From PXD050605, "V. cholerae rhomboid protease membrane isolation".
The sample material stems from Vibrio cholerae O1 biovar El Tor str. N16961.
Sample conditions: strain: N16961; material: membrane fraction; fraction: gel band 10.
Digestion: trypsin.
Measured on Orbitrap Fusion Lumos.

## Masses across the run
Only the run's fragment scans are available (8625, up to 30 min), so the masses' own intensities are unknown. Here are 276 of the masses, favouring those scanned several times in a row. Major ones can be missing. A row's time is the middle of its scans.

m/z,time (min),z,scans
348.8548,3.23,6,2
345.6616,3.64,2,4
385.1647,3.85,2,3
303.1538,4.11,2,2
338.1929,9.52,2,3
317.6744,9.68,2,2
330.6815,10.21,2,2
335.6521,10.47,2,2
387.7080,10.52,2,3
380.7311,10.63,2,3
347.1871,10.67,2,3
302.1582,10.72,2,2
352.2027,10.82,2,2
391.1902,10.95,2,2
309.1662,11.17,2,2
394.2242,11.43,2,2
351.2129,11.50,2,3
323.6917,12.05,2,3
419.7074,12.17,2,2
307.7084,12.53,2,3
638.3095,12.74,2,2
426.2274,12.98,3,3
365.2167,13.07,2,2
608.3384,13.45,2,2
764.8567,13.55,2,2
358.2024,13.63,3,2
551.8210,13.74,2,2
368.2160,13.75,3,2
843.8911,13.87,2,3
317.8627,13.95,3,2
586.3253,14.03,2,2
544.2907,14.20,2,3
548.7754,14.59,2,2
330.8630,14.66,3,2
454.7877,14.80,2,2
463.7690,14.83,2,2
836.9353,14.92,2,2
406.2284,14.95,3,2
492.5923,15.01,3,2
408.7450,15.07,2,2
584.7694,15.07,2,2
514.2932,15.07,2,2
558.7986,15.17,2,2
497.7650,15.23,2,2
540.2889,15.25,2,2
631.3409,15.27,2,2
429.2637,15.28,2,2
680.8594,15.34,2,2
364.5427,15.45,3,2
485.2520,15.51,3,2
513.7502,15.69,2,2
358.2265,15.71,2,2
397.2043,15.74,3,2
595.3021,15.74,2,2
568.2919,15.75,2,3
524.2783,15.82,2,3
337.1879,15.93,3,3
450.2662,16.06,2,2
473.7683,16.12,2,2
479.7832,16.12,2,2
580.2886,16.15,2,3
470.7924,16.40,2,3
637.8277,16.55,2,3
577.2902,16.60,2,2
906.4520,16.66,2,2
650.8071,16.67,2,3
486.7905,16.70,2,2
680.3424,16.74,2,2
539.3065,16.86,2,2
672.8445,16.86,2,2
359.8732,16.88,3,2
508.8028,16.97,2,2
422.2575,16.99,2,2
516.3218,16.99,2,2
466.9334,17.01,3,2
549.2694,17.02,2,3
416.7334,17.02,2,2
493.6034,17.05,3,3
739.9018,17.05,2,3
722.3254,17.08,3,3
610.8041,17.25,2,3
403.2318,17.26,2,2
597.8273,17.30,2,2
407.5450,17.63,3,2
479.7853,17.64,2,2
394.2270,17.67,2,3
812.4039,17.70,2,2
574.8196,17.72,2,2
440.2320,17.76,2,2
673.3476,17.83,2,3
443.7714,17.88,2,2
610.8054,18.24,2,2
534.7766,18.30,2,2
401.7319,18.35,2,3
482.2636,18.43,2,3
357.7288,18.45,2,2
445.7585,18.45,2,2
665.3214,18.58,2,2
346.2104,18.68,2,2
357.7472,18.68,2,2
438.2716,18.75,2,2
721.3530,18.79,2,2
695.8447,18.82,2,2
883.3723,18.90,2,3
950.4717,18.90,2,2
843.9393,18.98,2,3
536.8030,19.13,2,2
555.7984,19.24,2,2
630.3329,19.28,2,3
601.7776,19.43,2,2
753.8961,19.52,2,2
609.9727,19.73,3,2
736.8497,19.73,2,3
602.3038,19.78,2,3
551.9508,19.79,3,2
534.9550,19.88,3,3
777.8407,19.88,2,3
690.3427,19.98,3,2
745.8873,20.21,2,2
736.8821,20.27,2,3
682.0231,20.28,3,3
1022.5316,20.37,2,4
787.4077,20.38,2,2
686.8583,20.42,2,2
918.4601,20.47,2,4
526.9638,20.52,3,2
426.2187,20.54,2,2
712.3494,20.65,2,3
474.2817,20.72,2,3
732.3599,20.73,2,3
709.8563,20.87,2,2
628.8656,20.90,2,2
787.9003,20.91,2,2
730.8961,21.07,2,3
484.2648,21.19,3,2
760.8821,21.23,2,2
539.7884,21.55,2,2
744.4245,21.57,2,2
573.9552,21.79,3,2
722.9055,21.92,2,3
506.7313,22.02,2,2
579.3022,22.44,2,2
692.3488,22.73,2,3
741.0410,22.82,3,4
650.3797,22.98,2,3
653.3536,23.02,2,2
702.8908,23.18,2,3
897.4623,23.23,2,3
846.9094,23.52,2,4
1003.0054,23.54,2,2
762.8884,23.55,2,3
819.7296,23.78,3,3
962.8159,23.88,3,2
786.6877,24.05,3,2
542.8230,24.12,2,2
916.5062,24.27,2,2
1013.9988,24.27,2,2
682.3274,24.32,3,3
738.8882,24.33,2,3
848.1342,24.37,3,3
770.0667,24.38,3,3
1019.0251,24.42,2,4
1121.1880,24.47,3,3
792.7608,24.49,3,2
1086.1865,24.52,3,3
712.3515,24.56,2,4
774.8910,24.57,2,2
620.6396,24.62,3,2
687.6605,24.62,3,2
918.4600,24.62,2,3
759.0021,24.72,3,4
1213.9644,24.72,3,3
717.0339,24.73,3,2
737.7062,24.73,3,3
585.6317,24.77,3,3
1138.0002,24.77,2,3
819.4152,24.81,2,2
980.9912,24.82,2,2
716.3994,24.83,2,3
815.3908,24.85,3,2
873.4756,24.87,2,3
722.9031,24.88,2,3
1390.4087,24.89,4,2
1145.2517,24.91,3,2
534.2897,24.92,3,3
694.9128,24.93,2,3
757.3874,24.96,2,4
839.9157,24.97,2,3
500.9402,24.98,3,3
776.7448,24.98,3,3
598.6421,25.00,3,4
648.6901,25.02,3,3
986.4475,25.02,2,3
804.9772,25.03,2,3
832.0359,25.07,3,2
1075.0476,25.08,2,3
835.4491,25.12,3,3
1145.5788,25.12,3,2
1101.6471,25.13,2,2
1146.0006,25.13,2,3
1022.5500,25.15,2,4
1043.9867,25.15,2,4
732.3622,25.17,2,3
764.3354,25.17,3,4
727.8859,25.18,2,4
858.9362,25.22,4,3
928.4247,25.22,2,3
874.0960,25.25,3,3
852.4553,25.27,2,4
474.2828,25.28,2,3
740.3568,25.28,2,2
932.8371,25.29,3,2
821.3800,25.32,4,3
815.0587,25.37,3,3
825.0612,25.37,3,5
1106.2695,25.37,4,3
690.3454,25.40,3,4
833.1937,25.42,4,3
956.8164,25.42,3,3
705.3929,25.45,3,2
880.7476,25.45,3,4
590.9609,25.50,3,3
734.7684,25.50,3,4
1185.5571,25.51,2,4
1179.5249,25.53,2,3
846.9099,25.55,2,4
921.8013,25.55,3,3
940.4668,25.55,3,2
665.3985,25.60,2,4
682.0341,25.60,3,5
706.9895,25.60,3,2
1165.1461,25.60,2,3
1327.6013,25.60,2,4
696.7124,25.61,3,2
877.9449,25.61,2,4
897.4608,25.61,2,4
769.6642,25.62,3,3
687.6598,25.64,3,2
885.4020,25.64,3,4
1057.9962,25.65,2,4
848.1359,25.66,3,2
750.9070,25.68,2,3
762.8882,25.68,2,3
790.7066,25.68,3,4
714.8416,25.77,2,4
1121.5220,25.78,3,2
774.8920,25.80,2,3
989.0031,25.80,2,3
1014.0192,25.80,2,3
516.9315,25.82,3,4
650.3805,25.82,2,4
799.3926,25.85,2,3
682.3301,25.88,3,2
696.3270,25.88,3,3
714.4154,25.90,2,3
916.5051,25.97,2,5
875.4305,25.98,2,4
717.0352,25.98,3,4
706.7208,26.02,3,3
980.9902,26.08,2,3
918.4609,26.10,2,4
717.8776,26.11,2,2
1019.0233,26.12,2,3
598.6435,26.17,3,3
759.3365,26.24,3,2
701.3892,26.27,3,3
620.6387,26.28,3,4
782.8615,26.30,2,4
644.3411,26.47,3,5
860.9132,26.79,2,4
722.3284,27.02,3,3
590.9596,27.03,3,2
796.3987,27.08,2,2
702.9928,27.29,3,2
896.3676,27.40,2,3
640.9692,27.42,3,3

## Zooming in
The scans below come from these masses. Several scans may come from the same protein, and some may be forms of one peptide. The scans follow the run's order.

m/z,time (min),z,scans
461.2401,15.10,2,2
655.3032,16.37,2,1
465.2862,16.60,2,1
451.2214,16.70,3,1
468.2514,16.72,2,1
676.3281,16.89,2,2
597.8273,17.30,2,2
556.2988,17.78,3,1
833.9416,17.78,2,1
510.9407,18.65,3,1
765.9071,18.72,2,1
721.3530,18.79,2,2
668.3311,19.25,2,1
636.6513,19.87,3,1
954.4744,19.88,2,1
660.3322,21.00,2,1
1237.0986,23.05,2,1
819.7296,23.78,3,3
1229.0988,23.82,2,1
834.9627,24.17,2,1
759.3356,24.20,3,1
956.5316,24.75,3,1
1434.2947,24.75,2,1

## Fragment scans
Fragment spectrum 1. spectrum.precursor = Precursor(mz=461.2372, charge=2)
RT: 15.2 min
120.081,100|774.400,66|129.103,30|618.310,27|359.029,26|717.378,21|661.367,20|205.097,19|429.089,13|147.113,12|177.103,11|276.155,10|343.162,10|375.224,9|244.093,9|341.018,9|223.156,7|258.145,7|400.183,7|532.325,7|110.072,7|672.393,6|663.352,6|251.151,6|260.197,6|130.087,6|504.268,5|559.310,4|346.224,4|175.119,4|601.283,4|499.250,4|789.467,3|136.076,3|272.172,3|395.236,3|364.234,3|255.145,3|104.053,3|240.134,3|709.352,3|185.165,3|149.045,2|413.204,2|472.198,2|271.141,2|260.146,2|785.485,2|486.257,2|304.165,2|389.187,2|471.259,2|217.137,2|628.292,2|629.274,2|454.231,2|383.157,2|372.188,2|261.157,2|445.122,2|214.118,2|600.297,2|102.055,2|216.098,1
Top hit: FGVNEVEK (confident, 99%)
Assigned peaks: 147.113 [y1 +K]; 276.155 [y2 +E]; 375.224 [y3 +V]; 504.268 [y4 +E]; 618.310 [y5 +N]; 717.378 [y6 +V]; 774.400 [y7 +G]; 205.097 [b2 +FG]; 304.165 [b3 +V]; 129.103 [y1-H2O]; 130.087 [y1-NH3]; 258.145 [y2-H2O]; 486.257 [y4-H2O]; 600.297 [y5-H2O]; 601.283 [y5-NH3]; 177.103 [a2]; 214.118 [internal VN]; 216.098 [internal NE-CO]; 244.093 [internal NE]; 271.141 [internal GVN]; 343.162 [internal VNE]; 400.183 [internal GVNE]; 102.055 [immonium E]; 120.081 [immonium F]
Likely interfering peptide: MKEFIPR [z=2] - 175.119 [y1]; 272.172 [y2]; 389.187 [b3]; 532.325 [y4]; 661.367 [y5]; 789.467 [y6]

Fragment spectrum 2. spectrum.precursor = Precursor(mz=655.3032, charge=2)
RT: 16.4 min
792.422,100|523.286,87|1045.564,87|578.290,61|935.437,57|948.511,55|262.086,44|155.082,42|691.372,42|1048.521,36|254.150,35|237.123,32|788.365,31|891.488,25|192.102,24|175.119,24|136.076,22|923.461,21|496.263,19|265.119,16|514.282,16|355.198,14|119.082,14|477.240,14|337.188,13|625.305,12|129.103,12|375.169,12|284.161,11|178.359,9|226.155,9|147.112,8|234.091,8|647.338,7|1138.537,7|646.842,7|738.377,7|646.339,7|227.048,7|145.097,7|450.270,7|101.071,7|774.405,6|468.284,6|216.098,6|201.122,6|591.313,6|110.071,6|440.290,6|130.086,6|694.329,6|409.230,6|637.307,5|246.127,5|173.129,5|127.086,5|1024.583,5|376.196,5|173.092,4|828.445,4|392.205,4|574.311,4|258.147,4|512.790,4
Top hit: TC[+57.0215]IFYESPHR (confident, 99%)
Assigned peaks: 175.119 [y1 +R]; 409.230 [y3 +PH]; 496.263 [y4 +S]; 625.305 [y5 +E]; 788.365 [y6 +Y]; 935.437 [y7 +F]; 1048.521 [y8 +I]; 262.086 [b2 +TC[+57.0215]]; 375.169 [b3 +I]; 392.205 [y3-NH3]; 234.091 [a2]; 110.071 [immonium H]; 136.076 [immonium Y]
Likely interfering peptide: YTPGVTLTTNSR [z=2] - 265.119 [b2]; 376.196 [y3]; 477.240 [y4]; 578.290 [y5]; 691.372 [y6]; 792.422 [y7]; 891.488 [y8]; 948.511 [y9]; 1045.564 [y10]

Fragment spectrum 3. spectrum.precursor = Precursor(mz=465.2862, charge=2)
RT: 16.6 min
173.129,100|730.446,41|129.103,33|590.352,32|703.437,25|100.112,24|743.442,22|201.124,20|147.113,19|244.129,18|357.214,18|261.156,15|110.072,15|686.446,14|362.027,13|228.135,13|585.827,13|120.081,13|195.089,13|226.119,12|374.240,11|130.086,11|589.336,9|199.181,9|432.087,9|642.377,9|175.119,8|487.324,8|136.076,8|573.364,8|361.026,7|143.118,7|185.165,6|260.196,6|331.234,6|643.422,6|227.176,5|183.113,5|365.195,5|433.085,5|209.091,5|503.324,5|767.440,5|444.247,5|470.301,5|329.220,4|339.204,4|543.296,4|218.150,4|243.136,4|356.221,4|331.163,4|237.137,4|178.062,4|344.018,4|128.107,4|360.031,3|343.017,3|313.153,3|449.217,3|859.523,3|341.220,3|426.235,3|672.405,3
Top hit: DKLLEIAK (confident, 99%)
Assigned peaks: 147.113 [y1 +K]; 218.150 [y2 +A]; 331.234 [y3 +I]; 573.364 [y5 +LE]; 686.446 [y6 +L]; 244.129 [b2 +DK]; 357.214 [b3 +L]; 470.301 [b4 +L]; 129.103 [y1-H2O]; 130.086 [y1-NH3]; 201.124 [y2-NH3]; 226.119 [b2-H2O]; 339.204 [b3-H2O]; 329.220 [a3]
Likely interfering peptide: SISGVIINK [z=2] - 261.156 [y2]; 374.240 [y3]; 444.247 [b5]; 487.324 [y4]; 730.446 [y7]

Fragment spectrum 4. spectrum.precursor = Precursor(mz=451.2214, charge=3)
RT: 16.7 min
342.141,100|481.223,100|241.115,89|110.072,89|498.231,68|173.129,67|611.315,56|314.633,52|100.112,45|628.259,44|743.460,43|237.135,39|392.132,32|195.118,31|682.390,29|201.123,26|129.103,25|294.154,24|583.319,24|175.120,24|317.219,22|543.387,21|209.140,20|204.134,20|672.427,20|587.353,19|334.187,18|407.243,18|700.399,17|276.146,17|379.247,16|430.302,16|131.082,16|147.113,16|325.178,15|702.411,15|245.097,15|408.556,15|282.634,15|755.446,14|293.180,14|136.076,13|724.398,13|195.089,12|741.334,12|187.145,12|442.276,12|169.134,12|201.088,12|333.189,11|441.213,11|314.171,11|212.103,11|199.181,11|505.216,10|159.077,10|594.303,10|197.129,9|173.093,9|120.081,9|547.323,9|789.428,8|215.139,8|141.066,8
Top hit: HVPM[+15.9949]M[+15.9949]LIGVHGE (confident, 99%)
Assigned peaks: 342.141 [y3 +HGE]; 441.213 [y4 +V]; 498.231 [y5 +G]; 611.315 [y6 +I]; 724.398 [y7 +L]; 237.135 [b2 +HV]; 334.187 [b3 +P]; 481.223 [b4 +M[+15.9949]]; 241.115 [b4^2]; 628.259 [b5 +M[+15.9949]]; 314.633 [b5^2]; 212.103 [y4-H2O^2]; 209.140 [a2]; 169.134 [internal VP-CO]; 195.089 [internal HG]; 197.129 [internal VP]; 245.097 [internal PM[+15.9949]]; 294.154 [internal GVH]; 392.132 [internal PM[+15.9949]M[+15.9949]]; 407.243 [internal IGVH]; 505.216 [internal PM[+15.9949]M[+15.9949]L]; 110.072 [immonium H]
Likely interfering peptide: GTAEIIIGK [z=2] - 147.113 [y1]; 159.077 [b2]; 204.134 [y2]; 317.219 [y3]; 430.302 [y4]; 543.387 [y5]; 672.427 [y6]

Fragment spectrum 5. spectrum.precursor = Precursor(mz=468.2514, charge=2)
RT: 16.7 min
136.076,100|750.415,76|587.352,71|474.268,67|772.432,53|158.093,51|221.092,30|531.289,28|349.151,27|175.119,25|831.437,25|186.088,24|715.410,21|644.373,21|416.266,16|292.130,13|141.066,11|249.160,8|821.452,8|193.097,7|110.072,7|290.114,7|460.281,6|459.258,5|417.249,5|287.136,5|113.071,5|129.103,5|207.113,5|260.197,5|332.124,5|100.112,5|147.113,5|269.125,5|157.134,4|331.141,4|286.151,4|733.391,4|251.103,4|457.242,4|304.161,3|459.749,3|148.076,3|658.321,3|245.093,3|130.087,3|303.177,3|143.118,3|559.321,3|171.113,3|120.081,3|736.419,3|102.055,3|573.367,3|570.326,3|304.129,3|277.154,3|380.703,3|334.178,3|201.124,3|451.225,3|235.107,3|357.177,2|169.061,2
Top hit: NAYLGIER (confident, 99%)
Assigned peaks: 175.119 [y1 +R]; 304.161 [y2 +E]; 417.249 [y3 +I]; 474.268 [y4 +G]; 587.352 [y5 +L]; 750.415 [y6 +Y]; 821.452 [y7 +A]; 186.088 [b2 +NA]; 349.151 [b3 +Y]; 286.151 [y2-H2O]; 287.136 [y2-NH3]; 457.242 [y4-NH3]; 570.326 [y5-NH3]; 733.391 [y6-NH3]; 169.061 [b2-NH3]; 331.141 [b3-H2O]; 332.124 [b3-NH3]; 158.093 [a2]; 143.118 [internal LG-CO]; 171.113 [internal LG]; 207.113 [internal AY-CO]; 235.107 [internal AY]; 249.160 [internal YL-CO]; 277.154 [internal YL]; 334.178 [internal YLG]; 102.055 [immonium E]; 136.076 [immonium Y]

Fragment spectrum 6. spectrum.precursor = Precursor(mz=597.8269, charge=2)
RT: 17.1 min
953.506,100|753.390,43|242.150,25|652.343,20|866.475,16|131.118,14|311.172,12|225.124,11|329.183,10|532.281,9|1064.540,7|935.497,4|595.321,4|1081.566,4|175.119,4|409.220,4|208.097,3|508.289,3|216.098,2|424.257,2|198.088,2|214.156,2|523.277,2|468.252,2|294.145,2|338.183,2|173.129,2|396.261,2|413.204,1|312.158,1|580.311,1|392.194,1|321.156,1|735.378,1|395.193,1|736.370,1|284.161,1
Top hit: IQSITGSVAYR (confident, 99%)
Assigned peaks: 175.119 [y1 +R]; 338.183 [y2 +Y]; 409.220 [y3 +A]; 508.289 [y4 +V]; 595.321 [y5 +S]; 652.343 [y6 +G]; 753.390 [y7 +T]; 866.475 [y8 +I]; 953.506 [y9 +S]; 1081.566 [y10 +Q]; 242.150 [b2 +IQ]; 329.183 [b3 +S]; 321.156 [y2-NH3]; 392.194 [y3-NH3]; 735.378 [y7-H2O]; 736.370 [y7-NH3]; 935.497 [y9-H2O]; 468.252 [y9-H2O^2]; 1064.540 [y10-NH3]; 532.281 [y10-H2O^2]; 225.124 [b2-NH3]; 311.172 [b3-H2O]; 312.158 [b3-NH3]; 424.257 [b4-H2O]; 214.156 [a2]; 198.088 [internal QS-H2O]; 216.098 [internal QS]

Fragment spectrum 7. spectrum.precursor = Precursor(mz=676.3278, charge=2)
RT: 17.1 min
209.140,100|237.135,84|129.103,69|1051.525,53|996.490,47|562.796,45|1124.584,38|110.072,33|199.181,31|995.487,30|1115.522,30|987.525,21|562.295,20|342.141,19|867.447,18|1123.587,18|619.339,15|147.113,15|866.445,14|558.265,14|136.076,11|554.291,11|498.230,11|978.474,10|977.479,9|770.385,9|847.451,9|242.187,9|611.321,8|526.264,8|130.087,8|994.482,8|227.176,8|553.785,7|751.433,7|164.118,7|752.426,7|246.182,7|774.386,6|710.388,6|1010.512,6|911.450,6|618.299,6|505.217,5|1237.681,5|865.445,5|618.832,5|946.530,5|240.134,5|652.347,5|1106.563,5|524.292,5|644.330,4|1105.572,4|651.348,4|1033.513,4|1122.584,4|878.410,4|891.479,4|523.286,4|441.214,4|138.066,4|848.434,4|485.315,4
The same neutral mass as scan 4, in a different charge state and at about the same time. The peaks in common include that scan's b2, y3, y4, y5 and y6.
Top hit: HVPM[+15.9949]M[+15.9949]LIGVHGE (probable, 90%)
Assigned peaks: 342.141 [y3 +HGE]; 441.214 [y4 +V]; 498.230 [y5 +G]; 611.321 [y6 +I]; 1115.522 [y10]; 558.265 [y10^2]; 237.135 [b2 +HV]; 911.450 [b8]; 1010.512 [b9 +V]; 1051.525 [y10-CH4SO]; 526.264 [y10-CH4SO^2]; 847.451 [b8-CH4SO]; 209.140 [a2]; 644.330 [precursor-CH4SO^2]; 505.217 [internal PM[+15.9949]M[+15.9949]L]; 618.299 [internal PM[+15.9949]M[+15.9949]LI]; 110.072 [immonium H]
Likely interfering peptide: ILKEDVQNYVK [z=2] - 147.113 [y1]; 227.176 [b2]; 246.182 [y2]; 523.286 [y4]; 651.348 [y5]; 865.445 [y7]; 994.482 [y8]; 1122.584 [y9]

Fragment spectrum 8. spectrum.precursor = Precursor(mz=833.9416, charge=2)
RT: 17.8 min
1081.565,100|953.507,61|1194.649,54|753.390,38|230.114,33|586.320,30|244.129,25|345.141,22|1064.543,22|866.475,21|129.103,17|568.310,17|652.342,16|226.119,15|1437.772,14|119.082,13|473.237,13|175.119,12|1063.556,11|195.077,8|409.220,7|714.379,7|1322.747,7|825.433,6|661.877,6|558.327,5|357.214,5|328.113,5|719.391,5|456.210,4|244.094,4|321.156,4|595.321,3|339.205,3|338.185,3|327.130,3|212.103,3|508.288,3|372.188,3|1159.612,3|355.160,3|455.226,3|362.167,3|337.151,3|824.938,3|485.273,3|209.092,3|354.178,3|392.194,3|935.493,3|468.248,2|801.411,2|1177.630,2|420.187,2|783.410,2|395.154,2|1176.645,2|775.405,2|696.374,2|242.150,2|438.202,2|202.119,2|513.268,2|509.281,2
Relative to scan 6, the neutral mass is about 472.23 Da heavier. Shared peaks include that scan's y3, y4, y5, y6, y7, y8, y9 and y10. Shifted by that mass: that scan's b2 to 714.379 (b6 here), b3 to 801.411 (b7 here).
Top hit: TQDKIQSITGSVAYR (confident, 99%)
Assigned peaks: 175.119 [y1 +R]; 338.185 [y2 +Y]; 409.220 [y3 +A]; 508.288 [y4 +V]; 595.321 [y5 +S]; 652.342 [y6 +G]; 753.390 [y7 +T]; 866.475 [y8 +I]; 953.507 [y9 +S]; 1081.565 [y10 +Q]; 1194.649 [y11 +I]; 1322.747 [y12 +K]; 661.877 [y12^2]; 1437.772 [y13 +D]; 719.391 [y13^2]; 230.114 [b2 +TQ]; 345.141 [b3 +D]; 473.237 [b4 +K]; 586.320 [b5 +I]; 714.379 [b6 +Q]; 801.411 [b7 +S]; 321.156 [y2-NH3]; 392.194 [y3-NH3]; 935.493 [y9-H2O]; 468.248 [y9-H2O^2]; 1063.556 [y10-H2O]; 1064.543 [y10-NH3]; 1176.645 [y11-H2O]; 1177.630 [y11-NH3]; 212.103 [b2-H2O]; 327.130 [b3-H2O]; 328.113 [b3-NH3]; 455.226 [b4-H2O]; 456.210 [b4-NH3]; 568.310 [b5-H2O]; 696.374 [b6-H2O]; 202.119 [a2]; 558.327 [a5]; 824.938 [precursor-H2O^2]; 825.433 [precursor-NH3^2]; 242.150 [internal IQ]; 244.094 [internal QD]; 244.129 [internal DK]; 357.214 [internal DKI]; 372.188 [internal QDK]; 485.273 [internal QDKI]

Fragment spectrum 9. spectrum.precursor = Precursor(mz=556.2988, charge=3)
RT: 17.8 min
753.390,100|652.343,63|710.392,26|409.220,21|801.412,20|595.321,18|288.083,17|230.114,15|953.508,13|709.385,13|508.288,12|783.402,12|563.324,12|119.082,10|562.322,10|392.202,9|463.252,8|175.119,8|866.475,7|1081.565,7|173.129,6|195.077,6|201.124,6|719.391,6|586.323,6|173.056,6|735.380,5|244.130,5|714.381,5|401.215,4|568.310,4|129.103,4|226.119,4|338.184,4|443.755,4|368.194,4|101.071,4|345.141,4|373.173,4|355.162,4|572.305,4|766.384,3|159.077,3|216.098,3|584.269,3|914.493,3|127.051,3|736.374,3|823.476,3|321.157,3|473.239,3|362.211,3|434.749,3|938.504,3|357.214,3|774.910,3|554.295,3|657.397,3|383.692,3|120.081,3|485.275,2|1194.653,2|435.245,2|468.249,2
The same neutral mass as scan 8, at another charge and at about the same time. Recurring here: that scan's y5, y6, y7, y8, y9, y10, y11 and y13^2.
Top hit: TQDKIQSITGSVAYR (confident, 99%)
Assigned peaks: 175.119 [y1 +R]; 338.184 [y2 +Y]; 409.220 [y3 +A]; 508.288 [y4 +V]; 595.321 [y5 +S]; 652.343 [y6 +G]; 753.390 [y7 +T]; 866.475 [y8 +I]; 953.508 [y9 +S]; 1081.565 [y10 +Q]; 1194.653 [y11 +I]; 719.391 [y13^2 +DK]; 230.114 [b2 +TQ]; 345.141 [b3 +D]; 473.239 [b4 +K]; 586.323 [b5 +I]; 714.381 [b6 +Q]; 801.412 [b7 +S]; 914.493 [b8 +I]; 321.157 [y2-NH3]; 735.380 [y7-H2O]; 368.194 [y7-H2O^2]; 468.249 [y9-H2O^2]; 710.392 [y13-H2O^2]; 774.910 [y14-NH3^2]; 568.310 [b5-H2O]; 783.402 [b7-H2O]; 392.202 [b7-H2O^2]; 159.077 [internal TG]; 173.129 [internal SI-CO]; 201.124 [internal SI]; 216.098 [internal QS]; 244.130 [internal DK]; 357.214 [internal DKI]; 485.275 [internal QDKI]; 101.071 [immonium Q]

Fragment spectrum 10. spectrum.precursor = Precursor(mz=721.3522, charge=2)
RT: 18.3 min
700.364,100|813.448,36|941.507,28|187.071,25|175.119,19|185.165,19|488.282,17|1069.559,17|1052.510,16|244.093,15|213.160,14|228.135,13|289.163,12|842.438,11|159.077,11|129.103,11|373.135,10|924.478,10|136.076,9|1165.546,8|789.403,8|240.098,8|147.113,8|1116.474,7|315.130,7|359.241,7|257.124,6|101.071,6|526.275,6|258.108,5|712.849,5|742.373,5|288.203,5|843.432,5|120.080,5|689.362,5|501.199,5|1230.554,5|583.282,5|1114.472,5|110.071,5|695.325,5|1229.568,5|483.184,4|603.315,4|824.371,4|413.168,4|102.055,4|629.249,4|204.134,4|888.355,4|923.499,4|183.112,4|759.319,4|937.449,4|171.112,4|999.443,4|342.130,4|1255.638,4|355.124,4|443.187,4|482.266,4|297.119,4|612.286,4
Top hit: DAGEQQLPDEALR (confident, 99%)
Assigned peaks: 175.119 [y1 +R]; 288.203 [y2 +L]; 359.241 [y3 +A]; 488.282 [y4 +E]; 603.315 [y5 +D]; 700.364 [y6 +P]; 813.448 [y7 +L]; 941.507 [y8 +Q]; 1069.559 [y9 +Q]; 1255.638 [y11 +GE]; 187.071 [b2 +DA]; 244.093 [b3 +G]; 373.135 [b4 +E]; 501.199 [b5 +Q]; 629.249 [b6 +Q]; 923.499 [y8-H2O]; 924.478 [y8-NH3]; 526.275 [y9-H2O^2]; 355.124 [b4-H2O]; 483.184 [b5-H2O]; 159.077 [a2]; 240.098 [internal EQ-H2O]; 257.124 [internal QQ]; 258.108 [internal EQ]; 297.119 [internal GEQ-H2O]; 315.130 [internal GEQ]; 342.130 [internal PDE]; 413.168 [internal PDEA]; 443.187 [internal GEQQ]; 101.071 [immonium Q]; 102.055 [immonium E]

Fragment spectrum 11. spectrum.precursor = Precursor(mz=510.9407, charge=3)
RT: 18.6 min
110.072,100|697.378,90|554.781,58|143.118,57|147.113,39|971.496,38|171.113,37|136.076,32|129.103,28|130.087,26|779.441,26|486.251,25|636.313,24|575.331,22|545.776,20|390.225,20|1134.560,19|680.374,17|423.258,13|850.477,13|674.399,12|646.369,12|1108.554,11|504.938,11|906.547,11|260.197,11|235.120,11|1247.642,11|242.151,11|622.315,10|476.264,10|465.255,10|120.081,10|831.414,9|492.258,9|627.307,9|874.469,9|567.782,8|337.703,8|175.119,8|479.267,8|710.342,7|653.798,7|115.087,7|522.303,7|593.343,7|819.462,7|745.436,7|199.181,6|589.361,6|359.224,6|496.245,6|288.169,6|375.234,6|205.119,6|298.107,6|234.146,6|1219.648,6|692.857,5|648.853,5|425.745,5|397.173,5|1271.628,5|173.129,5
Top hit: HPQRPYTLDYLK (probable, 90%)
Assigned peaks: 147.113 [y1 +K]; 260.197 [y2 +L]; 423.258 [y3 +Y]; 648.853 [y10^2]; 697.378 [y11^2 +P]; 465.255 [y11^3]; 235.120 [b2 +HP]; 1108.554 [b9]; 554.781 [b9^2]; 1271.628 [b10 +Y]; 636.313 [b10^2]; 692.857 [b11^2 +L]; 129.103 [y1-H2O]; 130.087 [y1-NH3]; 545.776 [b9-H2O^2]; 627.307 [b10-H2O^2]; 504.938 [precursor-H2O^3]; 110.072 [immonium H]; 136.076 [immonium Y]

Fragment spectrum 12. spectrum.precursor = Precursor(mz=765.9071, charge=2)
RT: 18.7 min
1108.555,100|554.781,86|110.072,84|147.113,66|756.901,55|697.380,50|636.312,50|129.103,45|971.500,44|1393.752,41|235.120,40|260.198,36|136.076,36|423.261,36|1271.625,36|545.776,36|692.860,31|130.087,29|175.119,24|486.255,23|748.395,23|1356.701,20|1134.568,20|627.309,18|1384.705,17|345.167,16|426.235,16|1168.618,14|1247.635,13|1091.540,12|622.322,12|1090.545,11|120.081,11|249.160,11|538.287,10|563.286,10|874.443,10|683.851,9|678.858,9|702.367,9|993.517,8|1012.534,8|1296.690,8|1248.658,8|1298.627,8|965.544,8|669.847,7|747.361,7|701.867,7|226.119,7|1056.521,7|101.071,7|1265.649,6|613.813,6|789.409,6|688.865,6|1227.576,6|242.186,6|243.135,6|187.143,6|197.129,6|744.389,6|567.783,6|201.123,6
The same neutral mass as scan 11, at another charge and at about the same time. The peaks in common include that scan's b9^2, b10, b10^2, b11^2, y1, y2, y3 and y11^2.
Top hit: HPQRPYTLDYLK (confident, 99%)
Assigned peaks: 147.113 [y1 +K]; 260.198 [y2 +L]; 423.261 [y3 +Y]; 538.287 [y4 +D]; 1012.534 [y8]; 1296.690 [y10 +QR]; 1393.752 [y11 +P]; 697.380 [y11^2]; 235.120 [b2 +HP]; 993.517 [b8]; 1108.555 [b9 +D]; 554.781 [b9^2]; 1271.625 [b10 +Y]; 636.312 [b10^2]; 1384.705 [b11 +L]; 692.860 [b11^2]; 129.103 [y1-H2O]; 130.087 [y1-NH3]; 242.186 [y2-H2O]; 688.865 [y11-NH3^2]; 345.167 [b3-H2O]; 1090.545 [b9-H2O]; 1091.540 [b9-NH3]; 545.776 [b9-H2O^2]; 627.309 [b10-H2O^2]; 683.851 [b11-H2O^2]; 1356.701 [a11]; 756.901 [precursor-H2O^2]; 226.119 [internal PQ]; 101.071 [immonium Q]; 110.072 [immonium H]; 136.076 [immonium Y]

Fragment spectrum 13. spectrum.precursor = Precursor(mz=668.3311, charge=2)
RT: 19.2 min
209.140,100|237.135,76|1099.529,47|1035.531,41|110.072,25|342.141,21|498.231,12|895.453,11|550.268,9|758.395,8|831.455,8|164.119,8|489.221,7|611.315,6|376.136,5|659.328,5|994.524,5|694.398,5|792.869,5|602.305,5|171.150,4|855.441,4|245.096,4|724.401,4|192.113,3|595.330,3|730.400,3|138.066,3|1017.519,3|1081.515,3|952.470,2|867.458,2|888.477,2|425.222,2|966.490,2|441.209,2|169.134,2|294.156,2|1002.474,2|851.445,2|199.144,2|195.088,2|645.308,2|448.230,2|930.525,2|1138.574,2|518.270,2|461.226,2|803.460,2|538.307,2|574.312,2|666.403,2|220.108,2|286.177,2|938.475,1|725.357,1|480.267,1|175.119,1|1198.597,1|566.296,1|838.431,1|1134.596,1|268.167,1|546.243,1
Against scan 7, the neutral mass is about 15.99 Da lighter. The peaks in common include that scan's b2, y3, y4, y5 and y6. Shifted by that mass, divided by the ion's charge: scan 7's b8 to 895.453, b9 to 994.524, y10 to 1099.529, y10^2 to 550.268.
Top hit: HVPM[+15.9949]MLIGVHGE (probable, 90%); HVPMM[+15.9949]LIGVHGE (unlikely, 5%)
Positional isomers that this scan does not fully resolve.
Assigned peaks (top candidate): 342.141 [y3 +HGE]; 441.209 [y4 +V]; 498.231 [y5 +G]; 611.315 [y6 +I]; 724.401 [y7 +L]; 855.441 [y8 +M]; 1002.474 [y9 +M[+15.9949]]; 1099.529 [y10 +P]; 550.268 [y10^2]; 1198.597 [y11 +V]; 237.135 [b2 +HV]; 838.431 [b7]; 895.453 [b8 +G]; 448.230 [b8^2]; 994.524 [b9 +V]; 566.296 [b10^2 +H]; 938.475 [y9-CH4SO]; 1035.531 [y10-CH4SO]; 1081.515 [y10-H2O]; 518.270 [y10-CH4SO^2]; 1134.596 [y11-CH4SO]; 831.455 [b8-CH4SO]; 930.525 [b9-CH4SO]; 209.140 [a2]; 867.458 [a8]; 659.328 [precursor-H2O^2]; 195.088 [internal HG]; 245.096 [internal PM[+15.9949]]; 294.156 [internal GVH]; 376.136 [internal PM[+15.9949]M]; 489.221 [internal PM[+15.9949]ML]; 602.305 [internal PM[+15.9949]MLI]; 110.072 [immonium H]

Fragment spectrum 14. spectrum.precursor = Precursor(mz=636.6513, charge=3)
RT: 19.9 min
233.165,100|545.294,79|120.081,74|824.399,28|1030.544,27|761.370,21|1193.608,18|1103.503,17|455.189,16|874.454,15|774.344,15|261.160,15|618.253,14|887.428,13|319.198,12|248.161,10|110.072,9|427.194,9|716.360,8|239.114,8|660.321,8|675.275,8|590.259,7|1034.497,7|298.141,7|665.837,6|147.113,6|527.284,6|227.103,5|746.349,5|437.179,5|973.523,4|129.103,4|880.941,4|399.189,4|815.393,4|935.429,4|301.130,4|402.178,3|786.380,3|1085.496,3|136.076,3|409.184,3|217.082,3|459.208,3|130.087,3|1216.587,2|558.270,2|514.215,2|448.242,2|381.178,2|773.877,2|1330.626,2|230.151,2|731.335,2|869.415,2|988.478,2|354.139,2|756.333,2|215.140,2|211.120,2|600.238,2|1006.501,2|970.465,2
Top hit: FITDTHYGVITDPEATK (confident, 99%)
Assigned peaks: 147.113 [y1 +K]; 248.161 [y2 +T]; 319.198 [y3 +A]; 448.242 [y4 +E]; 545.294 [y5 +P]; 660.321 [y6 +D]; 761.370 [y7 +T]; 874.454 [y8 +I]; 973.523 [y9 +V]; 1030.544 [y10 +G]; 1193.608 [y11 +Y]; 665.837 [y12^2 +H]; 716.360 [y13^2 +T]; 773.877 [y14^2 +D]; 824.399 [y15^2 +T]; 880.941 [y16^2 +I]; 261.160 [b2 +FI]; 935.429 [b8]; 1034.497 [b9 +V]; 129.103 [y1-H2O]; 130.087 [y1-NH3]; 230.151 [y2-H2O]; 527.284 [y5-H2O]; 815.393 [y15-H2O^2]; 459.208 [b8-H2O^2]; 786.380 [b14-H2O^2]; 233.165 [a2]; 1006.501 [a9]; 211.120 [internal TH-CO]; 215.140 [internal IT]; 217.082 [internal TD]; 227.103 [internal PE]; 239.114 [internal TH]; 298.141 [internal PEA]; 301.130 [internal HY]; 354.139 [internal DTH]; 399.189 [internal PEAT]; 402.178 [internal THY]; 455.189 [internal TDTH]; 110.072 [immonium H]; 120.081 [immonium F]; 136.076 [immonium Y]

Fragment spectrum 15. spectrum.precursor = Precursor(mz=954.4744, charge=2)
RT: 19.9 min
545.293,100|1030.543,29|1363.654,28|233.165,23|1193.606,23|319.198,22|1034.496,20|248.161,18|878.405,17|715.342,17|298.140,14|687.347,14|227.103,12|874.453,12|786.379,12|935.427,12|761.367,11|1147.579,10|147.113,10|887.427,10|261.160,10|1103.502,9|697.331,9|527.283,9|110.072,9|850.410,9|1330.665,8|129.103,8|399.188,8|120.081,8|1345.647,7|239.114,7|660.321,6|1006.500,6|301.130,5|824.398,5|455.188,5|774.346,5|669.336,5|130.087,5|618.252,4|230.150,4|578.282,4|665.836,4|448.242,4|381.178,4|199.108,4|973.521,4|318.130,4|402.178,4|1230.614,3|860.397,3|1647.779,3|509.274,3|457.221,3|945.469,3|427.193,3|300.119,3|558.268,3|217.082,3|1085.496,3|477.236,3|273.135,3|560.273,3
Same neutral mass as scan 14, at another charge and at about the same time. Recurring here: scan 14's y6, y7, y8, y9, y10, y11, y12^2 and y15^2.
Top hit: FITDTHYGVITDPEATK (confident, 99%)
Assigned peaks: 147.113 [y1 +K]; 248.161 [y2 +T]; 319.198 [y3 +A]; 448.242 [y4 +E]; 545.293 [y5 +P]; 660.321 [y6 +D]; 761.367 [y7 +T]; 874.453 [y8 +I]; 973.521 [y9 +V]; 1030.543 [y10 +G]; 1193.606 [y11 +Y]; 1330.665 [y12 +H]; 665.836 [y12^2]; 1647.779 [y15 +TDT]; 824.398 [y15^2]; 261.160 [b2 +FI]; 477.236 [b4 +TD]; 578.282 [b5 +T]; 715.342 [b6 +H]; 878.405 [b7 +Y]; 935.427 [b8 +G]; 1034.496 [b9 +V]; 1147.579 [b10 +I]; 1363.654 [b12 +TD]; 129.103 [y1-H2O]; 130.087 [y1-NH3]; 230.150 [y2-H2O]; 527.283 [y5-H2O]; 560.273 [b5-H2O]; 697.331 [b6-H2O]; 860.397 [b7-H2O]; 1230.614 [b11-H2O]; 1345.647 [b12-H2O]; 786.379 [b14-H2O^2]; 233.165 [a2]; 687.347 [a6]; 850.410 [a7]; 1006.500 [a9]; 945.469 [precursor-H2O^2]; 199.108 [internal PE-CO]; 217.082 [internal TD]; 227.103 [internal PE]; 239.114 [internal TH]; 273.135 [internal HY-CO]; 298.140 [internal PEA]; 300.119 [internal TDT-H2O]; 301.130 [internal HY]; 318.130 [internal TDT]; 399.188 [internal PEAT]; 402.178 [internal THY]; 455.188 [internal TDTH]; 457.221 [internal HYGV]; 110.072 [immonium H]; 120.081 [immonium F]

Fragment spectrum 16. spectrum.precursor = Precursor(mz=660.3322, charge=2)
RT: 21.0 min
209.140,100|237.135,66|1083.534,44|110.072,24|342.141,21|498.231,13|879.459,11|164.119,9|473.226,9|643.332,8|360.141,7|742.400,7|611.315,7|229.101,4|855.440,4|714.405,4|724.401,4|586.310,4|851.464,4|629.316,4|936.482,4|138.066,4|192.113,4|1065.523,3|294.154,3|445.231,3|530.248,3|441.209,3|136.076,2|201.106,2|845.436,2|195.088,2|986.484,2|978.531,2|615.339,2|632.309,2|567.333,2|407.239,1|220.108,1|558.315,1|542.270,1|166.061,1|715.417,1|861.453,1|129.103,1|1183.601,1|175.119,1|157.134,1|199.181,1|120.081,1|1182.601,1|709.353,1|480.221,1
Against scan 13, the neutral mass is about 16.00 Da lighter. Recurring here: that scan's b2, y3, y4, y5, y6, y7 and y8. Moved by the same mass, divided by the ion's charge: scan 13's b8 to 879.459, b9 to 978.531, y9 to 986.484, y10 to 1083.534, y10^2 to 542.270.
Top hit: HVPMMLIGVHGE (confident, 99%)
Assigned peaks: 342.141 [y3 +HGE]; 441.209 [y4 +V]; 498.231 [y5 +G]; 611.315 [y6 +I]; 724.401 [y7 +L]; 855.440 [y8 +M]; 986.484 [y9 +M]; 1083.534 [y10 +P]; 542.270 [y10^2]; 1182.601 [y11 +V]; 237.135 [b2 +HV]; 709.353 [b6]; 879.459 [b8 +IG]; 978.531 [b9 +V]; 480.221 [y5-H2O]; 1065.523 [y10-H2O]; 861.453 [b8-H2O]; 209.140 [a2]; 851.464 [a8]; 195.088 [internal HG]; 201.106 [internal PM-CO]; 229.101 [internal PM]; 294.154 [internal GVH]; 360.141 [internal PMM]; 407.239 [internal IGVH]; 473.226 [internal PMML]; 586.310 [internal PMMLI]; 643.332 [internal PMMLIG]; 110.072 [immonium H]; 1183.601 [y11 M+1]

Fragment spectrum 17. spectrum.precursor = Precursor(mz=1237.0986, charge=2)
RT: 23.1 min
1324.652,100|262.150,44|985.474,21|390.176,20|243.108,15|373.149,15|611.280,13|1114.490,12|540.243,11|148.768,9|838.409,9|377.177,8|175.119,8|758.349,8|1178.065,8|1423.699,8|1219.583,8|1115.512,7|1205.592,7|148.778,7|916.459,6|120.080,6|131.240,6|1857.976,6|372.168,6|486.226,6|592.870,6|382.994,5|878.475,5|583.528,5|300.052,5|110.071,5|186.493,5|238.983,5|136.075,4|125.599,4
Top hit: QNFITNGM[+15.9949]QVPLEFNLAYDSR (confident, 99%)
Assigned peaks: 175.119 [y1 +R]; 262.150 [y2 +S]; 377.177 [y3 +D]; 540.243 [y4 +Y]; 611.280 [y5 +A]; 838.409 [y7 +NL]; 985.474 [y8 +F]; 1324.652 [y11 +PLE]; 243.108 [b2 +QN]; 390.176 [b3 +F]; 372.168 [b3-H2O]; 373.149 [b3-NH3]; 758.349 [b7-NH3]; 120.080 [immonium F]; 136.075 [immonium Y]

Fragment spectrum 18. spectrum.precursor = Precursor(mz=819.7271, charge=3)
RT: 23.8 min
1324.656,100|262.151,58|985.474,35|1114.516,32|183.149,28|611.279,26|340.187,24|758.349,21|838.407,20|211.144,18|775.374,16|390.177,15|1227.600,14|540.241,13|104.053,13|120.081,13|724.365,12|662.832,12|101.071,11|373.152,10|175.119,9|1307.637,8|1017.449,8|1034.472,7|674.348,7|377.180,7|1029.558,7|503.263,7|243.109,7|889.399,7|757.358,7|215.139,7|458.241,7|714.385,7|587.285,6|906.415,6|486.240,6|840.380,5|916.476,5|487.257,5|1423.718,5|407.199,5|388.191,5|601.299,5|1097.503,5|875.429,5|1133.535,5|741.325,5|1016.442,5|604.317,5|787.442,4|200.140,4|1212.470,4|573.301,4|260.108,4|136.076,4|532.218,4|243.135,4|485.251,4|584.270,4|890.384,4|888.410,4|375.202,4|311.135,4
Against scan 17, the neutral mass is about 16.02 Da lighter. Recurring here: scan 17's y1, y2, y3, y4, y5, y7, y8 and y11.
Top hit: QNFITNGMQVPLEFNLAYDSR (probable, 90%)
Assigned peaks: 175.119 [y1 +R]; 262.151 [y2 +S]; 377.180 [y3 +D]; 540.241 [y4 +Y]; 611.279 [y5 +A]; 724.365 [y6 +L]; 838.407 [y7 +N]; 985.474 [y8 +F]; 1114.516 [y9 +E]; 1227.600 [y10 +L]; 1324.656 [y11 +P]; 662.832 [y11^2]; 1423.718 [y12 +V]; 243.109 [b2 +QN]; 390.177 [b3 +F]; 503.263 [b4 +I]; 775.374 [b7 +TNG]; 906.415 [b8 +M]; 1034.472 [b9 +Q]; 1133.535 [b10 +V]; 1307.637 [y11-NH3]; 373.152 [b3-NH3]; 485.251 [b4-H2O]; 486.240 [b4-NH3]; 587.285 [b5-NH3]; 757.358 [b7-H2O]; 758.349 [b7-NH3]; 888.410 [b8-H2O]; 1017.449 [b9-NH3]; 101.071 [a1]; 183.149 [internal PL-CO]; 211.144 [internal PL]; 215.139 [internal IT]; 243.135 [internal LE]; 260.108 [internal MQ]; 340.187 [internal PLE]; 375.202 [internal NFI]; 487.257 [internal PLEF]; 601.299 [internal PLEFN]; 714.385 [internal PLEFNL]; 104.053 [immonium M]; 120.081 [immonium F]; 136.076 [immonium Y]

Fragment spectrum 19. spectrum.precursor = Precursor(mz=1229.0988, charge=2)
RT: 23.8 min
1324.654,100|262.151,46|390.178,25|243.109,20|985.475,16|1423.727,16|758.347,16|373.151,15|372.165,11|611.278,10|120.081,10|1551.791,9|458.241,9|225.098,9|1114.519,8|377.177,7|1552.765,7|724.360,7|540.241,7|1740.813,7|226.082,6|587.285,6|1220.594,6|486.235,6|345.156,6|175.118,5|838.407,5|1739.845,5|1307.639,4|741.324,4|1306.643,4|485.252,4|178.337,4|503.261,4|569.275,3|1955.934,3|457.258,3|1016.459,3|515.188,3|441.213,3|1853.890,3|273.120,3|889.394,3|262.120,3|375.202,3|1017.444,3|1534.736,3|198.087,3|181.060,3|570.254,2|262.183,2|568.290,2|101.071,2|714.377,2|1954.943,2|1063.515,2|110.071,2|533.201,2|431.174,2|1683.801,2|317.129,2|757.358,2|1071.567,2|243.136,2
The same neutral mass as scan 18, at another charge and at about the same time. Shared peaks include scan 18's y4, y5, y6, y7, y8, y9, y11 and y12.
Top hit: QNFITNGMQVPLEFNLAYDSR (confident, 99%)
Assigned peaks: 175.118 [y1 +R]; 262.151 [y2 +S]; 377.177 [y3 +D]; 540.241 [y4 +Y]; 611.278 [y5 +A]; 724.360 [y6 +L]; 838.407 [y7 +N]; 985.475 [y8 +F]; 1114.519 [y9 +E]; 1324.654 [y11 +PL]; 1423.727 [y12 +V]; 1551.791 [y13 +Q]; 1739.845 [y15 +GM]; 1853.890 [y16 +N]; 1954.943 [y17 +T]; 243.109 [b2 +QN]; 390.178 [b3 +F]; 503.261 [b4 +I]; 1306.643 [y11-H2O]; 1307.639 [y11-NH3]; 225.098 [b2-H2O]; 226.082 [b2-NH3]; 372.165 [b3-H2O]; 373.151 [b3-NH3]; 485.252 [b4-H2O]; 486.235 [b4-NH3]; 587.285 [b5-NH3]; 757.358 [b7-H2O]; 758.347 [b7-NH3]; 889.394 [b8-NH3]; 1016.459 [b9-H2O]; 1017.444 [b9-NH3]; 101.071 [a1]; 1220.594 [precursor-NH3^2]; 243.136 [internal LE]; 262.120 [internal NF]; 273.120 [internal TNG]; 317.129 [internal GMQ]; 375.202 [internal NFI]; 431.174 [internal NGMQ]; 120.081 [immonium F]; 1955.934 [y17 M+1]

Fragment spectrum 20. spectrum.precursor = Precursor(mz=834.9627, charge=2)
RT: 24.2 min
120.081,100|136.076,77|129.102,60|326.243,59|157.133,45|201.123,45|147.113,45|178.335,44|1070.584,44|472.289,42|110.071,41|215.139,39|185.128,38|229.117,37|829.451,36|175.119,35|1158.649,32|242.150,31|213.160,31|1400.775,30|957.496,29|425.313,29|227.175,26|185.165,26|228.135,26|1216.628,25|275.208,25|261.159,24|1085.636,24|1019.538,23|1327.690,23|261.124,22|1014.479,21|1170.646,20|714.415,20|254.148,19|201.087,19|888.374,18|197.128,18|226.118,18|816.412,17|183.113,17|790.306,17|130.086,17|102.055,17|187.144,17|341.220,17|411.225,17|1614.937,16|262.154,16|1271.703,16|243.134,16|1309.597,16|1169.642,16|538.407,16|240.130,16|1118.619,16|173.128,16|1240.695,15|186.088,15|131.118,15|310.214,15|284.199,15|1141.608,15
Top hit: EVLSAVLQDLEPLSR (confident, 99%)
Assigned peaks: 175.119 [y1 +R]; 262.154 [y2 +S]; 472.289 [y4 +PL]; 714.415 [y6 +LE]; 829.451 [y7 +D]; 957.496 [y8 +Q]; 1070.584 [y9 +L]; 1169.642 [y10 +V]; 1240.695 [y11 +A]; 229.117 [b2 +EV]; 411.225 [b4-H2O]; 102.055 [a1]; 201.123 [a2]; 284.199 [internal AVL]; 341.220 [internal VLQ]; 1170.646 [y10 M+1]

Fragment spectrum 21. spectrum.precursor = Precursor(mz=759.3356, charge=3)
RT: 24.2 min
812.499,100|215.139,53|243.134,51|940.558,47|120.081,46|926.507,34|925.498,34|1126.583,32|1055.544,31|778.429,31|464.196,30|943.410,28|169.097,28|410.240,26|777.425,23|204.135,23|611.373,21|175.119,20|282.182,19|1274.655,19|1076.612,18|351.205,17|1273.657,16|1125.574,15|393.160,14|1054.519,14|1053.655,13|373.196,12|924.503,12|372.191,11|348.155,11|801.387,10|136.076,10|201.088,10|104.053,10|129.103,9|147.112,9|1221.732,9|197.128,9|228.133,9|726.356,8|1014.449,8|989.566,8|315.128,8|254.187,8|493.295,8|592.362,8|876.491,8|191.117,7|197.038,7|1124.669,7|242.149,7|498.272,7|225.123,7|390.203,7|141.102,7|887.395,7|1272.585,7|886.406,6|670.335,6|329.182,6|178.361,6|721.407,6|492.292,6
Top hit: unidentified
Several fragments fit a peptide of similar m/z: LEIGEQMMASGNAGC[+57.0215]NNFFGK [z=3] - 147.112 [y1]; 204.135 [y2]; 243.134 [b2]; 351.205 [y3]; 498.272 [y4]; 726.356 [y6]; 943.410 [y8]; 1014.449 [y9]

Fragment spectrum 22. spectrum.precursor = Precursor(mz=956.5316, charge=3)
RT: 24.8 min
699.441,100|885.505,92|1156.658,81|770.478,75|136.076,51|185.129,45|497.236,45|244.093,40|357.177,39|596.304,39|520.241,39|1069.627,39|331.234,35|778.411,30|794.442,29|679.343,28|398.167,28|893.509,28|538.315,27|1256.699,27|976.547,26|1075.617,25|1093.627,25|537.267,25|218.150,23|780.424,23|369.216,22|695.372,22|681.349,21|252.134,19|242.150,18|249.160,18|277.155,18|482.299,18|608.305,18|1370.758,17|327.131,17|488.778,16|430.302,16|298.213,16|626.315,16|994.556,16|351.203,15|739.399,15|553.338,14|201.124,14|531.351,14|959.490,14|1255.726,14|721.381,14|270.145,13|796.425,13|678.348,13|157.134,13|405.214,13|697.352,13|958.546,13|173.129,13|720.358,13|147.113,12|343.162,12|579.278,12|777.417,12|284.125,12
Top hit: IALPDNAVVTVYLQDVSLADAPATVIAK (confident, 99%)
Assigned peaks: 147.113 [y1 +K]; 218.150 [y2 +A]; 331.234 [y3 +I]; 430.302 [y4 +V]; 531.351 [y5 +T]; 699.441 [y7 +PA]; 770.478 [y8 +A]; 885.505 [y9 +D]; 1069.627 [y11 +LA]; 1156.658 [y12 +S]; 1255.726 [y13 +V]; 1370.758 [y14 +D]; 185.129 [b2 +IA]; 298.213 [b3 +L]; 695.372 [b7]; 794.442 [b8 +V]; 893.509 [b9 +V]; 994.556 [b10 +T]; 1093.627 [b11 +V]; 1256.699 [b12 +Y]; 201.124 [y2-NH3]; 678.348 [b7-NH3]; 777.417 [b8-NH3]; 976.547 [b10-H2O]; 1075.617 [b11-H2O]; 157.134 [a2]; 242.150 [internal LQ]; 244.093 [internal QD]; 249.160 [internal YL-CO]; 252.134 [internal PAT-H2O]; 270.145 [internal PAT]; 277.155 [internal YL]; 284.125 [internal DAP]; 327.131 [internal PDN]; 343.162 [internal QDV]; 357.177 [internal LQD]; 369.216 [internal PATV]; 398.167 [internal PDNA]; 405.214 [internal YLQ]; 482.299 [internal PATVI]; 497.236 [internal PDNAV]; 520.241 [internal YLQD]; 553.338 [internal PATVIA]; 596.304 [internal PDNAVV]; 136.076 [immonium Y]

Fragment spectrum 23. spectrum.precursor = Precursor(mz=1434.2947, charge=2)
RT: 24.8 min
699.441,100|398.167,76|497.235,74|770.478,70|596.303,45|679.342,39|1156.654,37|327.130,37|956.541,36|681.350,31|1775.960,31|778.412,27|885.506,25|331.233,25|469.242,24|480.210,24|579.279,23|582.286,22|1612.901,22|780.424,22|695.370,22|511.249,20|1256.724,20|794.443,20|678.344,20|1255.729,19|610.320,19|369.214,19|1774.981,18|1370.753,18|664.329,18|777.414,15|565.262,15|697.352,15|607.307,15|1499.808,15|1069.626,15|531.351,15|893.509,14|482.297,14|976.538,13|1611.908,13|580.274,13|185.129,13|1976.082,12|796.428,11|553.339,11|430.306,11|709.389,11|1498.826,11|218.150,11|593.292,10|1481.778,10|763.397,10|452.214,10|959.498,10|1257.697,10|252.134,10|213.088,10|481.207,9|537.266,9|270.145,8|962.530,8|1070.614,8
The same neutral mass as scan 22, at another charge and at about the same time. Shared peaks include that scan's y5, y7, y8, y9, y11, y12, y13 and y14.
Top hit: IALPDNAVVTVYLQDVSLADAPATVIAK (confident, 99%)
Assigned peaks: 218.150 [y2 +AK]; 331.233 [y3 +I]; 430.306 [y4 +V]; 531.351 [y5 +T]; 699.441 [y7 +PA]; 770.478 [y8 +A]; 885.506 [y9 +D]; 956.541 [y10 +A]; 1069.626 [y11 +L]; 1156.654 [y12 +S]; 1255.729 [y13 +V]; 1370.753 [y14 +D]; 1498.826 [y15 +Q]; 1611.908 [y16 +L]; 185.129 [b2 +IA]; 695.370 [b7]; 794.443 [b8 +V]; 893.509 [b9 +V]; 1481.778 [y15-NH3]; 607.307 [b6-NH3]; 678.344 [b7-NH3]; 777.414 [b8-NH3]; 976.538 [b10-H2O]; 213.088 [internal PD]; 252.134 [internal PAT-H2O]; 270.145 [internal PAT]; 327.130 [internal PDN]; 369.214 [internal PATV]; 398.167 [internal PDNA]; 482.297 [internal PATVI]; 497.235 [internal PDNAV]; 553.339 [internal PATVIA]; 596.303 [internal PDNAVV]; 1256.724 [y13 M+1]; 1612.901 [y16 M+1]

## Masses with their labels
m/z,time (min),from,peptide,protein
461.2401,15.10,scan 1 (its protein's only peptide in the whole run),FGVNEVEK,SpoVR family protein (Q9KQX3) (rests on one peptide)
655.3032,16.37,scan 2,TC[+57.0215]IFYESPHR,rsmI
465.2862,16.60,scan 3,DKLLEIAK,rsmI
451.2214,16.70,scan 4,HVPM[+15.9949]M[+15.9949]LIGVHGE,Lipoprotein-related protein (Q9KT41)
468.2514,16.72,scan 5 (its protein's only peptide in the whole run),NAYLGIER,cutC (rests on one peptide)
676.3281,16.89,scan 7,HVPM[+15.9949]M[+15.9949]LIGVHGE,Lipoprotein-related protein (Q9KT41)
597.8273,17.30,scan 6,IQSITGSVAYR,Lipoprotein-related protein (Q9KT41)
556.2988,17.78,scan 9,TQDKIQSITGSVAYR,Lipoprotein-related protein (Q9KT41)
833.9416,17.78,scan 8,TQDKIQSITGSVAYR,Lipoprotein-related protein (Q9KT41)
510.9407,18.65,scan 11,HPQRPYTLDYLK,accA
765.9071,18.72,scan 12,HPQRPYTLDYLK,accA
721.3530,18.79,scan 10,DAGEQQLPDEALR,rsmI
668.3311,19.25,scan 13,HVPM[+15.9949]MLIGVHGE (site uncertain),Lipoprotein-related protein (Q9KT41)
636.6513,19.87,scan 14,FITDTHYGVITDPEATK,Lipoprotein-related protein (Q9KT41)
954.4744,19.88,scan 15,FITDTHYGVITDPEATK,Lipoprotein-related protein (Q9KT41)
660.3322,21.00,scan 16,HVPMMLIGVHGE,Lipoprotein-related protein (Q9KT41)
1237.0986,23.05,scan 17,QNFITNGM[+15.9949]QVPLEFNLAYDSR,Lipoprotein-related protein (Q9KT41)
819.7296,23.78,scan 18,QNFITNGMQVPLEFNLAYDSR,Lipoprotein-related protein (Q9KT41)
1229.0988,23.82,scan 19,QNFITNGMQVPLEFNLAYDSR,Lipoprotein-related protein (Q9KT41)
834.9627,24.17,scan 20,EVLSAVLQDLEPLSR,"Chemotaxis protein CheY, putative (Q9KSE1)"
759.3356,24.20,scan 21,not assigned,-
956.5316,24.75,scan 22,IALPDNAVVTVYLQDVSLADAPATVIAK,Lipoprotein-related protein (Q9KT41)
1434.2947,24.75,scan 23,IALPDNAVVTVYLQDVSLADAPATVIAK,Lipoprotein-related protein (Q9KT41)

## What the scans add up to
- Scans 2, 3 and 10: 3 peptides of Ribosomal RNA small subunit methyltransferase I (rsmI, Q9KUD9). These scans cover residues 154-161, 165-174 and 237-249 of its 288 residues.
- Scans 4, 6, 7, 8, 9, 13, 14, 15, 16, 17, 18, 19, 22 and 23: 6 peptides of Lipoprotein-related protein (VC_1064, Q9KT41). These scans cover residues 28-42, 45-93 and 115-143 of its 143 residues.